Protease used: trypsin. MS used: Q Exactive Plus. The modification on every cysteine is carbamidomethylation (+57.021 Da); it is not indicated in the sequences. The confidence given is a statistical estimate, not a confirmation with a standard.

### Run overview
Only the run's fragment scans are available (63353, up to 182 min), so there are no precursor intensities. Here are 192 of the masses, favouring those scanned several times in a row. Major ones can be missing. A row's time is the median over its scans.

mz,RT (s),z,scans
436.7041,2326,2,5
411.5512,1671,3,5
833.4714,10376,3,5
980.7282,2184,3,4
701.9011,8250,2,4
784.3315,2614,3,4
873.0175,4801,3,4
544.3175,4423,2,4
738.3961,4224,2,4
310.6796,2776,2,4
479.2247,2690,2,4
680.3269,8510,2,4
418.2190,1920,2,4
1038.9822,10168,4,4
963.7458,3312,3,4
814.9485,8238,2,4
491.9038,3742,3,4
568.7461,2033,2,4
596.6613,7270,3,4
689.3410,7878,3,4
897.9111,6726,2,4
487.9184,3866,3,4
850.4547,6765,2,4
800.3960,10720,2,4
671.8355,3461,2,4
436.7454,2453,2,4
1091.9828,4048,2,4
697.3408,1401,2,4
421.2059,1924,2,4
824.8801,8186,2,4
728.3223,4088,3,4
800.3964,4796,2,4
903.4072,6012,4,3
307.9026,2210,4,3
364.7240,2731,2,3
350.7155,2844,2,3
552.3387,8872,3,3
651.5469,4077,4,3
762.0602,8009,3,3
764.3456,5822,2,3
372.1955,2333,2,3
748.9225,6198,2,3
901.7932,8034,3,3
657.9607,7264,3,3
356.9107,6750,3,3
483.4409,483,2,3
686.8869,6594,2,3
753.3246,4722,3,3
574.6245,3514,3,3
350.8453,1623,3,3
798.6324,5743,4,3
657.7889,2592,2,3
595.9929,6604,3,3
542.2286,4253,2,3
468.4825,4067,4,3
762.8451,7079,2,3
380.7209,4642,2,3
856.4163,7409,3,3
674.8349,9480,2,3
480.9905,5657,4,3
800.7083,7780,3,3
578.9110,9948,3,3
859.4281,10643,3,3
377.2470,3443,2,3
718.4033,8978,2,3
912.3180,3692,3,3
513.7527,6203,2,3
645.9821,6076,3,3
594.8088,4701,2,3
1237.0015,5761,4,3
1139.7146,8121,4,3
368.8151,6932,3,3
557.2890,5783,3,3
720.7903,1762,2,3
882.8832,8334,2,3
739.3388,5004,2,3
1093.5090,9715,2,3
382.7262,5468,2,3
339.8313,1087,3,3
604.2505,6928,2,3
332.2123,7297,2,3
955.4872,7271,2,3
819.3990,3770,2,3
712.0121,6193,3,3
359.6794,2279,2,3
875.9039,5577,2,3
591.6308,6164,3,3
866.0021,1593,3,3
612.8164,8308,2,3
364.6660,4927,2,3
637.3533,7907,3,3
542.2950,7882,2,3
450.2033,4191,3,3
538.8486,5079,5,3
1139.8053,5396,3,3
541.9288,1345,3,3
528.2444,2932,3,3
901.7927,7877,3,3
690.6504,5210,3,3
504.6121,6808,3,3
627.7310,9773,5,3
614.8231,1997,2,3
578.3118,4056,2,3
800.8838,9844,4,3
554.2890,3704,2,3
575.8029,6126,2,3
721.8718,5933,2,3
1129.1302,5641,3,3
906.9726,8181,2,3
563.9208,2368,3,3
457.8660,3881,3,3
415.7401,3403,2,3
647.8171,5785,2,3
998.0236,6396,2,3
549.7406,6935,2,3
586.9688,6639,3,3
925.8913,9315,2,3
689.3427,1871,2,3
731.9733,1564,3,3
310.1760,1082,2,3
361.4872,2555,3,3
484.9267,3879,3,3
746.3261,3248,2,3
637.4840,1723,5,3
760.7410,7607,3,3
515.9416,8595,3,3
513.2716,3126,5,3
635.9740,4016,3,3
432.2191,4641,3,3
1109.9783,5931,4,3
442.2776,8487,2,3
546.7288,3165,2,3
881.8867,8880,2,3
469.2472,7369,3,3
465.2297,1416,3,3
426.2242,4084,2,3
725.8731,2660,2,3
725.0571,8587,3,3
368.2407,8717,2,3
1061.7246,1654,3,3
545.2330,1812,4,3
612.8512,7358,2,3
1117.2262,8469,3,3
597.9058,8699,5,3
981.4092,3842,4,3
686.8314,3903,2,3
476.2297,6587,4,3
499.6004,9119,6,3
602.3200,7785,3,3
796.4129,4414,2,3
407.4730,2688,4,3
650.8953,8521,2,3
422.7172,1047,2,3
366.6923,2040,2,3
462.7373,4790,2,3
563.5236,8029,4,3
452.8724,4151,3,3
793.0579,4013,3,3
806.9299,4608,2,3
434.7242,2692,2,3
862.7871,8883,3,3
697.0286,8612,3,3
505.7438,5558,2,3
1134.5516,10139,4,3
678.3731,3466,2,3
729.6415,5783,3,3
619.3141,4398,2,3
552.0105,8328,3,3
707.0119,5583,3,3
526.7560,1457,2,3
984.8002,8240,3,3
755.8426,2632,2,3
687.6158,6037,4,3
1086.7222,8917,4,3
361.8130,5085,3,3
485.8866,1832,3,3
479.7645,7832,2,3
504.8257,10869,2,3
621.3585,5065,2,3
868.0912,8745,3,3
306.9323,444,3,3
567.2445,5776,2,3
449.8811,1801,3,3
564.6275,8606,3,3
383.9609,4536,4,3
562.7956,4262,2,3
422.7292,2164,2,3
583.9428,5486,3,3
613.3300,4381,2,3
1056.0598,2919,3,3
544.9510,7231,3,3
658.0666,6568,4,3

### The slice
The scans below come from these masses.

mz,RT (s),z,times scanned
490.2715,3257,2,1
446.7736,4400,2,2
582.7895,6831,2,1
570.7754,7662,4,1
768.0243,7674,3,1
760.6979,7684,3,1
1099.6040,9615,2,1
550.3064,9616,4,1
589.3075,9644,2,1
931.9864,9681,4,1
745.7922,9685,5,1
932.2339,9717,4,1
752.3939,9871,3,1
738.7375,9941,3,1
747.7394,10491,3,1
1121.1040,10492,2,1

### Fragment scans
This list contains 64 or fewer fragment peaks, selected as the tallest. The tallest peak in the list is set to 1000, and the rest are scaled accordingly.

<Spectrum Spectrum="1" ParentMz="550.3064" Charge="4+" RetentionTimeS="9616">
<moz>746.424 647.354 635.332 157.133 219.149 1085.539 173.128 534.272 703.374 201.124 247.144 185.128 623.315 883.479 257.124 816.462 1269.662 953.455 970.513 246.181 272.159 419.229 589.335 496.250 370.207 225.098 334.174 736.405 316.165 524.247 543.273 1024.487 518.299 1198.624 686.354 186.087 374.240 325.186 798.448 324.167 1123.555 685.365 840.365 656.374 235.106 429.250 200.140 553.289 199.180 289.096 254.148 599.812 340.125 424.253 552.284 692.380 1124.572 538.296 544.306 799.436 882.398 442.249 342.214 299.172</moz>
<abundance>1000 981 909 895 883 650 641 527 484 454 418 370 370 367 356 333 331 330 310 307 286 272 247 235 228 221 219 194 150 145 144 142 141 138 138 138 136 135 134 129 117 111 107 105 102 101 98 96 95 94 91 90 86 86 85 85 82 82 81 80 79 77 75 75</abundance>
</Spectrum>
Match: VFSLAANLIAIDSHVLCGAVK [secure, 99%]
Identified fragments: internal LA-CO = 157.133, internal SL-CO = 173.128, internal LA = 185.128, internal AN = 186.087, internal SL = 201.124, a2 = 219.149, internal SH = 225.098, internal FS = 235.106, y2 = 246.181, b2 = 247.144, internal SLA-H2O = 254.148, internal AAN = 257.124, internal SLA = 272.159, internal CGA = 289.096, internal ANL = 299.172, b3-H2O = 316.165, internal SHV = 324.167, b3 = 334.174, internal DSH = 340.125, internal LAAN = 370.207, y4 = 374.240, internal FSLA = 419.229, b4-H2O = 429.250, y8++ = 442.249, b5 = 518.299, y5 = 534.272, y10++ = 543.273, b6 = 589.335, y11++ = 599.812, y12++ = 635.332, y6 = 647.354, b7-H2O = 685.365, b7-NH3 = 686.354, b7 = 703.374, y7 = 746.424, b8-H2O = 798.448, b8-NH3 = 799.436, b8 = 816.462, y8 = 883.479, y9 = 970.513, y10 = 1085.539, y11 = 1198.624, y12 = 1269.662

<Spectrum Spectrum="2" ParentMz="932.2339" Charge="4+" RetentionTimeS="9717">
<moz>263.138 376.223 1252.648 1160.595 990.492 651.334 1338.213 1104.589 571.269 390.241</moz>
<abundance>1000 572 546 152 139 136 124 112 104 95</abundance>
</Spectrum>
Match: VYIIYGNDLGLPPIDLDLDKEAHGILEGFQPSGR isolated at M+1 [outside chance, 30%] or VYIIYGN[+0.9840]DLGLPPIDLDLDKEAHGILEGFQPSGR [outside chance, 30%]
The 1 Da shift has two readings: isotope or deamidation.
Identified fragments under the best match: b2 = 263.138, b3 = 376.223, internal PPIDLD = 651.334, y9 = 990.492, y11 = 1160.595, y23++ = 1252.648

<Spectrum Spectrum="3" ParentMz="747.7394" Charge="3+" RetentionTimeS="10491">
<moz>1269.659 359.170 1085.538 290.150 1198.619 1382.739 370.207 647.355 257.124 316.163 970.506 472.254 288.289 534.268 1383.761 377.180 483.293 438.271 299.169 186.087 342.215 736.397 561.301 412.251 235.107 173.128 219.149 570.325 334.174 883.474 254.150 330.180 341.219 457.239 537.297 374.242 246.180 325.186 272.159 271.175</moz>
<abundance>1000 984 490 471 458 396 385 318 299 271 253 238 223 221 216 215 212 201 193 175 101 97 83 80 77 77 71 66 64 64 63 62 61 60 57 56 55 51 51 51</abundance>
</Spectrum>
Relative to scan 1, the neutral mass is about 43.00 Da heavier. Recurring here: that scan's y4, y5, y6, y8, y9, y10, y11 and y12. Moved by the same mass: scan 1's b2 to 290.150, b3 to 377.180, b5 to 561.301.
Match: [+43.0058]-VFSLAANLIAIDSHVLCGAVK [probable, 90%]
Identified fragments: internal AN = 186.087, internal FS = 235.107, y2 = 246.180, internal SLA-H2O = 254.150, internal AAN = 257.124, internal SLA = 272.159, b2 = 290.150, internal ANL = 299.169, internal NLI = 341.219, b3-H2O = 359.170, internal LAAN = 370.207, y4 = 374.242, b3 = 377.180, internal ANLI = 412.251, b4-H2O = 472.254, y5 = 534.268, b5 = 561.301, y6 = 647.355, y8 = 883.474, y9 = 970.506, y10 = 1085.538, y11 = 1198.619, y12 = 1269.659, y13 = 1382.739

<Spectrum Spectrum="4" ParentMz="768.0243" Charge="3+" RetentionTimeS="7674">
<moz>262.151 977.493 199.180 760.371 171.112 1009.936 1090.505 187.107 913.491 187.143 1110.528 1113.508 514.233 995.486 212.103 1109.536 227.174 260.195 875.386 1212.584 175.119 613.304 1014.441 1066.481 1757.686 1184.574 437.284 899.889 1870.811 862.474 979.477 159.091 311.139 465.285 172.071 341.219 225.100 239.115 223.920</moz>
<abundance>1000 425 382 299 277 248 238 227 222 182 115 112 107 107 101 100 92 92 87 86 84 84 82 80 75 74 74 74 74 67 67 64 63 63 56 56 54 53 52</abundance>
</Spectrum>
Match: GILGYTEEEVVSQDFVHDSR, carrying a sodium ion in place of a proton (+21.982 Da) at an undetermined site [probable, 90%]
Identified fragments: b2 = 171.112, y1 = 175.119, internal VS = 187.107, internal IL-CO = 199.180, internal IL = 227.174, y2 = 262.151, b4 = 341.219, y4 = 514.233, y5 = 613.304, y6 = 760.371, y7 = 875.386, y15++ = 899.889, y17++ = 1009.936, b9 = 1014.441, y18++ = 1066.481, y9 = 1090.505, b10 = 1113.508, a11 = 1184.574, b11 = 1212.584

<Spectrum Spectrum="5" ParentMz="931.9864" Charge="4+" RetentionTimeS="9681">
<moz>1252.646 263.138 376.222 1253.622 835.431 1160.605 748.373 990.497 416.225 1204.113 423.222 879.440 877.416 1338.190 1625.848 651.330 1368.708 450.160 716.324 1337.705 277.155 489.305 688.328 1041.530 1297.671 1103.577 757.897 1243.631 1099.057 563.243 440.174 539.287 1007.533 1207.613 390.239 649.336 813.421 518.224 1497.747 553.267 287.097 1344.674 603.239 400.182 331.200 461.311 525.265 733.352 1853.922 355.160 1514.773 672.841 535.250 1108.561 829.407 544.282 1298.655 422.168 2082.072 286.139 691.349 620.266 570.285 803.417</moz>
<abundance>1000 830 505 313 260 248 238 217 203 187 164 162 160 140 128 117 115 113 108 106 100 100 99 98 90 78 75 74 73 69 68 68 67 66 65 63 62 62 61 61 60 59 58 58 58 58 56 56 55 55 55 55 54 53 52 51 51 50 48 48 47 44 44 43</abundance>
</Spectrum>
Match: VYIIYGNDLGLPPIDLDLDKEAHGILEGFQPSGR [secure, 99%]
Identified fragments: b2 = 263.138, internal YI = 277.155, internal DLG = 286.139, internal GND = 287.097, b3 = 376.222, internal YII = 390.239, internal GNDL = 400.182, y4 = 416.225, internal PPID = 423.222, internal YGND = 450.160, a4 = 461.311, b4 = 489.305, y5 = 544.282, y12++ = 649.336, internal PPIDLD = 651.330, y6 = 691.349, y7 = 748.373, y15++ = 813.421, y23+++ = 835.431, y8 = 877.416, y9 = 990.497, y19++ = 1041.530, y20++ = 1099.057, y10 = 1103.577, b10 = 1108.561, y11 = 1160.605, y22++ = 1204.113, y23-H2O++ = 1243.631, y23++ = 1252.646, y12 = 1297.671, y25++ = 1337.705, y13 = 1368.708, y14 = 1497.747, y15 = 1625.848, y17 = 1853.922, y19 = 2082.072

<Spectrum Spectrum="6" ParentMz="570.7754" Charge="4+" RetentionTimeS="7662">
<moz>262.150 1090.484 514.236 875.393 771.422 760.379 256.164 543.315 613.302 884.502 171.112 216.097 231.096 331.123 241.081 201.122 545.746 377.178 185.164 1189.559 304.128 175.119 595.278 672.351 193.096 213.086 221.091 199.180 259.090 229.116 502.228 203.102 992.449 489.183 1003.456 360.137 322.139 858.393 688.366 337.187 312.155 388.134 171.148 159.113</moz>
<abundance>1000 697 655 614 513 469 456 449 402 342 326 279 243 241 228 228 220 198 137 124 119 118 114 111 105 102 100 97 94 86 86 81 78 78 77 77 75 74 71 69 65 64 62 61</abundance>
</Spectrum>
Against scan 4, this peptide measures about 21.98 Da lighter. Shared peaks include scan 4's b2, y1, y2, y4, y5, y6, y7 and y9. Moved by the same mass: that scan's b9 to 992.449.
Match: GILGYTEEEVVSQDFVHDSR [secure, 99%]
Identified fragments: b2 = 171.112, y1 = 175.119, internal GY-CO = 193.096, internal EV-CO = 201.122, internal TE-CO = 203.102, internal TE-H2O = 213.086, internal SQ = 216.097, internal GY = 221.091, internal EV = 229.116, internal TE = 231.096, internal EE-H2O = 241.081, internal EE = 259.090, y2 = 262.150, internal GYT-H2O = 304.128, internal GYT = 322.139, internal SQD = 331.123, internal TEE = 360.137, y3 = 377.178, internal EEE = 388.134, internal TEEE = 489.183, y8++ = 502.228, y4 = 514.236, y9++ = 545.746, y10++ = 595.278, y5 = 613.302, y6 = 760.379, y7 = 875.393, b9 = 992.449, y8 = 1003.456, y9 = 1090.484, y10 = 1189.559

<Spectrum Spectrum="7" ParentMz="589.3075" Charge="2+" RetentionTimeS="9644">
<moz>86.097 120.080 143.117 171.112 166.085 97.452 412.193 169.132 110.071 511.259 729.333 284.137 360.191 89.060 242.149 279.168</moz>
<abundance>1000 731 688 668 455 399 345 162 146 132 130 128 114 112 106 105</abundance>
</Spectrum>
Match: GIAPWQVM[+15.9949]LF [uncertain, 50%] or GIAPW[+15.9949]QVMLF [outside chance, 15%]
Positional isomers that this scan does not fully resolve.
Identified fragments under the best match: L/I immonium = 86.097, F immonium = 120.080, a2 = 143.117, y1 = 166.085, b2 = 171.112, b3 = 242.149, y2 = 279.168, internal PW = 284.137

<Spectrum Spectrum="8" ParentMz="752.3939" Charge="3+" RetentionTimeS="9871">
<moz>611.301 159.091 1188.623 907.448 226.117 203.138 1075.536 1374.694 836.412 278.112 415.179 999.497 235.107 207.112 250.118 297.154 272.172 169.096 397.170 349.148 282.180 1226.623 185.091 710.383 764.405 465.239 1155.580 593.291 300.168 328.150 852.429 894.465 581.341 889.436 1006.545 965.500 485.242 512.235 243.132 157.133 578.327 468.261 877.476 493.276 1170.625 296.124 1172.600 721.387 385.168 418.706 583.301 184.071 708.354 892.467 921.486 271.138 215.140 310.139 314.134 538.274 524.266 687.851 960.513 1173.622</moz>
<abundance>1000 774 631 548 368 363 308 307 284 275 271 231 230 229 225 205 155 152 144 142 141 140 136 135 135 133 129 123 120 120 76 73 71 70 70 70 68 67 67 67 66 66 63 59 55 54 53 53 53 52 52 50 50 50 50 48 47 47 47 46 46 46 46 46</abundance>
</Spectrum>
Match: SPTEPVPQAPALWIETTAYAL [secure, 98%]
Identified fragments: W immonium = 159.091, internal AP = 169.096, b2 = 185.091, y2 = 203.138, internal AY-CO = 207.112, internal IE-CO = 215.140, internal PQ = 226.117, internal AY = 235.107, internal IE = 243.132, internal LW-CO = 272.172, internal PAL = 282.180, internal PQA = 297.154, internal LW = 300.168, internal PTE-H2O = 310.139, internal PTE = 328.150, b4-H2O = 397.170, b4 = 415.179, internal PALW = 468.261, internal PVPQA = 493.276, b5 = 512.235, internal PTEPV = 524.266, internal PQAPAL = 578.327, internal PALWI = 581.341, b6-H2O = 593.291, b6 = 611.301, b7 = 708.354, internal PALWIE = 710.383, b8 = 836.412, b9-H2O = 889.436, b9 = 907.448, b11 = 1075.536, b12 = 1188.623, b13 = 1374.694

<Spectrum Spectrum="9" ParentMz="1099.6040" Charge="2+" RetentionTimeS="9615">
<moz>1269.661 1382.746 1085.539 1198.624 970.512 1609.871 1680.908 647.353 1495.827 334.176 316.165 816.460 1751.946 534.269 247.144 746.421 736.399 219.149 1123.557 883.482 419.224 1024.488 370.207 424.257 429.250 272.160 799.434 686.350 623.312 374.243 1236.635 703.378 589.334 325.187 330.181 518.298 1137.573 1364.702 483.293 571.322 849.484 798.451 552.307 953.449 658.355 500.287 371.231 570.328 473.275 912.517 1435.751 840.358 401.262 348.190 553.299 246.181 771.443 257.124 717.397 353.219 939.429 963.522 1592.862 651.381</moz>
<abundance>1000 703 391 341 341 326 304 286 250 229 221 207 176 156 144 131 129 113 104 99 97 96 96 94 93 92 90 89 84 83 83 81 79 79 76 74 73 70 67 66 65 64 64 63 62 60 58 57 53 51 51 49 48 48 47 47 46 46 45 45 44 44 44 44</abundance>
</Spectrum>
Same neutral mass as scan 1, in a different charge state and at about the same time. The peaks in common include that scan's y5, y6, y7, y8, y9, y10, y11 and y12.
Match: VFSLAANLIAIDSHVLCGAVK [secure, 99%]
Identified fragments: a2 = 219.149, y2 = 246.181, b2 = 247.144, internal AAN = 257.124, internal SLA = 272.160, b3-H2O = 316.165, internal FSL-H2O = 330.181, b3 = 334.176, internal FSL = 348.190, internal LAAN = 370.207, y4 = 374.243, b4-H2O = 429.250, b5-H2O = 500.287, b5 = 518.298, y5 = 534.269, b6-H2O = 571.322, b6 = 589.334, y6 = 647.353, b7-NH3 = 686.350, b7 = 703.378, y7 = 746.421, b8-H2O = 798.451, b8-NH3 = 799.434, b8 = 816.460, y8 = 883.482, b9-NH3 = 912.517, y9 = 970.512, y10 = 1085.539, y11 = 1198.624, y12 = 1269.661, y13 = 1382.746, b14-NH3 = 1435.751, y14 = 1495.827, y15 = 1609.871, y16 = 1680.908, y17 = 1751.946

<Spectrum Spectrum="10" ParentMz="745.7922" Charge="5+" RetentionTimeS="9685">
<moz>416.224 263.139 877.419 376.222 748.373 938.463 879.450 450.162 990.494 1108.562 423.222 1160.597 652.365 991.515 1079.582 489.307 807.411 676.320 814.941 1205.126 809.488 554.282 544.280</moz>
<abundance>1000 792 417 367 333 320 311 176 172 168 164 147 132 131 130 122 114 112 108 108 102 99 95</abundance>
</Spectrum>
Same neutral mass as scan 5, in a different charge state and at about the same time. Shared peaks include that scan's b4, b10, y4, y5, y7, y8, y9 and y11.
Match: VYIIYGNDLGLPPIDLDLDKEAHGILEGFQPSGR [probable, 90%]
Identified fragments: b2 = 263.139, b3 = 376.222, y4 = 416.224, internal PPID = 423.222, internal YGND = 450.162, b4 = 489.307, y5 = 544.280, internal PIDLD = 554.282, b5 = 652.365, y7 = 748.373, y8 = 877.419, b8 = 938.463, y9 = 990.494, b10 = 1108.562, y11 = 1160.597

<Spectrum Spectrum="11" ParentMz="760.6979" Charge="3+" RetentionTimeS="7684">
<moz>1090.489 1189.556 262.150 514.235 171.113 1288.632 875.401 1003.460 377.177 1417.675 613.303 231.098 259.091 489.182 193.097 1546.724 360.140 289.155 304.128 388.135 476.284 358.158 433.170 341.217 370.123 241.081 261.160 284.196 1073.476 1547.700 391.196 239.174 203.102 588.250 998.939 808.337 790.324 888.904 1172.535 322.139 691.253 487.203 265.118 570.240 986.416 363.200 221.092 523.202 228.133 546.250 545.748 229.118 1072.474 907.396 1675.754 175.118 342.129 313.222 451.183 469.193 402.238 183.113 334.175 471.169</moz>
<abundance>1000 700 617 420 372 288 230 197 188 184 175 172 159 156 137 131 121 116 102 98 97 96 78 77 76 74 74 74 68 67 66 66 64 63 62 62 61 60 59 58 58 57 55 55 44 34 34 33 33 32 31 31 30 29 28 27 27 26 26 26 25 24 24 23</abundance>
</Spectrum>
Same neutral mass as scan 6, at another charge and at about the same time. Shared peaks include scan 6's y3, y4, y5, y7, y8, y9, y9++ and y10.
Match: GILGYTEEEVVSQDFVHDSR [secure, 99%]
Identified fragments: b2 = 171.113, y1 = 175.118, internal GY-CO = 193.097, internal TE-CO = 203.102, internal GY = 221.092, internal EV = 229.118, internal TE = 231.098, internal EE-H2O = 241.081, internal EE = 259.091, y2 = 262.150, internal YT = 265.118, b3 = 284.196, internal GYT-H2O = 304.128, a4 = 313.222, internal GYT = 322.139, internal LGY = 334.175, b4 = 341.217, internal TEE-H2O = 342.129, internal EEV = 358.158, internal TEE = 360.140, internal EEE-H2O = 370.123, y3 = 377.177, internal EEE = 388.135, internal GYTE = 451.183, internal EEEV = 487.203, internal TEEE = 489.182, y4 = 514.235, internal YTEE = 523.202, y9++ = 545.748, y9++ isotope = 546.250, y5 = 613.303, y7 = 875.401, y15++ = 888.904, y17++ = 998.939, y8 = 1003.460, y9-H2O = 1072.474, y9 = 1090.489, y10-NH3 = 1172.535, y10 = 1189.556, y11 = 1288.632, y12 = 1417.675, y13 = 1546.724, y14 = 1675.754

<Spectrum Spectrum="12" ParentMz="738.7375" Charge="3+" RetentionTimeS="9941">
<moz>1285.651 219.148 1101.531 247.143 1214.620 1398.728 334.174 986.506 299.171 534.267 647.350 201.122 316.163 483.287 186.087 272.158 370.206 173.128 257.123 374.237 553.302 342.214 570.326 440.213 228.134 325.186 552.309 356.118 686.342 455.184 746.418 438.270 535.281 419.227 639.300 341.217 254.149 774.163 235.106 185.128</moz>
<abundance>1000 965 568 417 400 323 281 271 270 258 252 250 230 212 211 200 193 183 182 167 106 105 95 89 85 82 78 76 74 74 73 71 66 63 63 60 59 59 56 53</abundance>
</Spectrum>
Against scan 1, this peptide measures about 15.99 Da heavier. The peaks in common include scan 1's b2, b3, y4, y5, y6 and y7. Moved by the same mass: that scan's y9 to 986.506, y10 to 1101.531, y11 to 1214.620, y12 to 1285.651.
Match: VFSLAANLIAIDSH[+15.9949]VLCGAVK [favoured, 75%]
Identified fragments: internal SL-CO = 173.128, internal LA = 185.128, internal AN = 186.087, internal SL = 201.122, a2 = 219.148, internal NL = 228.134, internal FS = 235.106, b2 = 247.143, internal SLA-H2O = 254.149, internal AAN = 257.123, internal SLA = 272.158, internal ANL = 299.171, b3-H2O = 316.163, b3 = 334.174, internal NLI = 341.217, internal DSH[+15.9949] = 356.118, internal LAAN = 370.206, y4 = 374.237, internal FSLA = 419.227, internal DSH[+15.9949]V = 455.184, y5 = 534.267, y6 = 647.350, b7-NH3 = 686.342, y7 = 746.418, y9 = 986.506, y10 = 1101.531, y11 = 1214.620, y12 = 1285.651, y13 = 1398.728

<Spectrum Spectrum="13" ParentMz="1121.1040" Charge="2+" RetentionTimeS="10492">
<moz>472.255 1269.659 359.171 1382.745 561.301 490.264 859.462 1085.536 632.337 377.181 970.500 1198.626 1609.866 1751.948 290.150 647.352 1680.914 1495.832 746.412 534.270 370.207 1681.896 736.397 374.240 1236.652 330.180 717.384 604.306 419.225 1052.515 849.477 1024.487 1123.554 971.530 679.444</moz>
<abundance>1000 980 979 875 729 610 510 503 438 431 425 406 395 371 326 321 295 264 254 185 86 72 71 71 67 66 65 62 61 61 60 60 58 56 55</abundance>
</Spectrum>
The same neutral mass as scan 3, at another charge and at about the same time. The peaks in common include that scan's y4, y5, y6, y9, y10, y11, y12 and y13.
Match: [+43.0058]-VFSLAANLIAIDSHVLCGAVK [probable, 90%]
Identified fragments: b2 = 290.150, b3-H2O = 359.171, internal LAAN = 370.207, y4 = 374.240, b3 = 377.181, internal FSLA = 419.225, b4-H2O = 472.255, b4 = 490.264, y5 = 534.270, b5 = 561.301, b6 = 632.337, y6 = 647.352, y7 = 746.412, b8 = 859.462, y9 = 970.500, y10 = 1085.536, y11 = 1198.626, y12 = 1269.659, y13 = 1382.745, y14 = 1495.832, y15 = 1609.866, y16 = 1680.914, y17 = 1751.948

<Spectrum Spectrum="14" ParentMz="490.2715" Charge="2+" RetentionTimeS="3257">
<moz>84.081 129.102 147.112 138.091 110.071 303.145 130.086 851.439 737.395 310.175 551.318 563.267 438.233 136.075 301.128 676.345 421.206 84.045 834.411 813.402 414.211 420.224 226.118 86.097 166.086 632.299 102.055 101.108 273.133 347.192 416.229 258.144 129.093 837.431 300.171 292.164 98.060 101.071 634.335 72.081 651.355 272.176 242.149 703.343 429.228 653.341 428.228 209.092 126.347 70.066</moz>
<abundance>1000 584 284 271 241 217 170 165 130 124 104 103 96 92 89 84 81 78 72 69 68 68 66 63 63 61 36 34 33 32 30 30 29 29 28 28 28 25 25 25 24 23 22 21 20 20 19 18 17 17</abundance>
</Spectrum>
Match: KNWIQYK [secure, 99%]
Identified fragments: Q-NH3 immonium = 84.045, K-NH3 immonium = 84.081, L/I immonium = 86.097, Q immonium = 101.071, a1 = 101.108, y1-H2O = 129.102, y1-NH3 = 130.086, Y immonium = 136.075, y1 = 147.112, b2-NH3 = 226.118, y2-H2O = 292.164, y2 = 310.175, internal NWI = 414.211, y3-H2O = 420.224, y3-NH3 = 421.206, internal WIQ = 428.228, b3 = 429.228, y3 = 438.233, y4 = 551.318, b5-NH3 = 653.341, y5 = 737.395, y6-NH3 = 834.411, y6 = 851.439

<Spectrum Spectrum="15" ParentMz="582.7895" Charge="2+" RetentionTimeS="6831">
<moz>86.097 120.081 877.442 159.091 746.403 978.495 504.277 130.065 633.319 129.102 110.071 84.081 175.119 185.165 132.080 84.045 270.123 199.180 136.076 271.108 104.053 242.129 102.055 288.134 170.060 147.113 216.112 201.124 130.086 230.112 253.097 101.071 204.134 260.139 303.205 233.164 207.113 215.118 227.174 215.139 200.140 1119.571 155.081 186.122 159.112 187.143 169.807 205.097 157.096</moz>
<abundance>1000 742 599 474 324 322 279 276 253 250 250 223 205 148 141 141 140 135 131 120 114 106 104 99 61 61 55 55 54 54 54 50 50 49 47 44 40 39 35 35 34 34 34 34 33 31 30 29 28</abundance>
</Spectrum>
Match: WTMLESIER [secure, 99%]
Identified fragments: E-H2O immonium = 84.045, L/I immonium = 86.097, E immonium = 102.055, M immonium = 104.053, W immonium = 159.091, y1 = 175.119, internal SI = 201.124, a2 = 260.139, b2-H2O = 270.123, b2 = 288.134, y4 = 504.277, y5 = 633.319, y6 = 746.403, y7 = 877.442, y8 = 978.495

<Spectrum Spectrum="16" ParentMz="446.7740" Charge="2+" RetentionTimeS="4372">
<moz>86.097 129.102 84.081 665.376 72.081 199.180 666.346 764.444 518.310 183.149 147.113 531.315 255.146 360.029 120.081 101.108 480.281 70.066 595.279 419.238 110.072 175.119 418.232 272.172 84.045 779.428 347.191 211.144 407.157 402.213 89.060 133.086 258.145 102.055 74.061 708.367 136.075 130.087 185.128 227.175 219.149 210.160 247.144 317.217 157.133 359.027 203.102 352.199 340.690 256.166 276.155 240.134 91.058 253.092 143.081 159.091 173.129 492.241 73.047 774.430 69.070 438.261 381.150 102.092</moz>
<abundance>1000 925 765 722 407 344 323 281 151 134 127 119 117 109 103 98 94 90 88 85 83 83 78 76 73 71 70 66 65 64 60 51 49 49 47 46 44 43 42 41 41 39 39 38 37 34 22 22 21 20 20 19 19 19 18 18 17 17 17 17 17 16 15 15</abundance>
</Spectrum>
Match: KVFVFPR [secure, 99%]
Identified fragments: P immonium = 70.066, V immonium = 72.081, K-NH3 immonium = 84.081, a1 = 101.108, F immonium = 120.081, y1 = 175.119, b2-H2O = 210.160, b2-NH3 = 211.144, y2-NH3 = 255.146, y2 = 272.172, y3-NH3 = 402.213, y3 = 419.238, parent-NH3++ = 438.261, y4 = 518.310, y5 = 665.376, y6 = 764.444
Probable co-eluting peptide: TLHDQLVLAAEK (3+), giving y1 = 147.113, y2 = 276.155, y3 = 347.191, b3 = 352.199, y4 = 418.232, y5 = 531.315, b5 = 595.279, b6 = 708.367

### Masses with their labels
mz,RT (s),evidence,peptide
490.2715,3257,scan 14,KNWIQYK
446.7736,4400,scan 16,KVFVFPR
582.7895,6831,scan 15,WTMLESIER
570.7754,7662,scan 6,GILGYTEEEVVSQDFVHDSR
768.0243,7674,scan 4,GILGYTEEEVVSQDFVHDSR with a sodium ion in place of a proton (+21.982 Da); the site is not settled
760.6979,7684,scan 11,GILGYTEEEVVSQDFVHDSR
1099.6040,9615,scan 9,VFSLAANLIAIDSHVLCGAVK
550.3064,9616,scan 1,VFSLAANLIAIDSHVLCGAVK
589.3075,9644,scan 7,GIAPWQVM[+15.9949]LF (only a guess)
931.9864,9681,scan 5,VYIIYGNDLGLPPIDLDLDKEAHGILEGFQPSGR
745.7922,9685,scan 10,VYIIYGNDLGLPPIDLDLDKEAHGILEGFQPSGR
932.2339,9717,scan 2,VYIIYGNDLGLPPIDLDLDKEAHGILEGFQPSGR isolated at M+1 (only a guess)
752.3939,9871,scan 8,SPTEPVPQAPALWIETTAYAL
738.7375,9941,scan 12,VFSLAANLIAIDSH[+15.9949]VLCGAVK (uncertain)
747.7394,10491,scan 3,[+43.0058]-VFSLAANLIAIDSHVLCGAVK
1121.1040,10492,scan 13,[+43.0058]-VFSLAANLIAIDSHVLCGAVK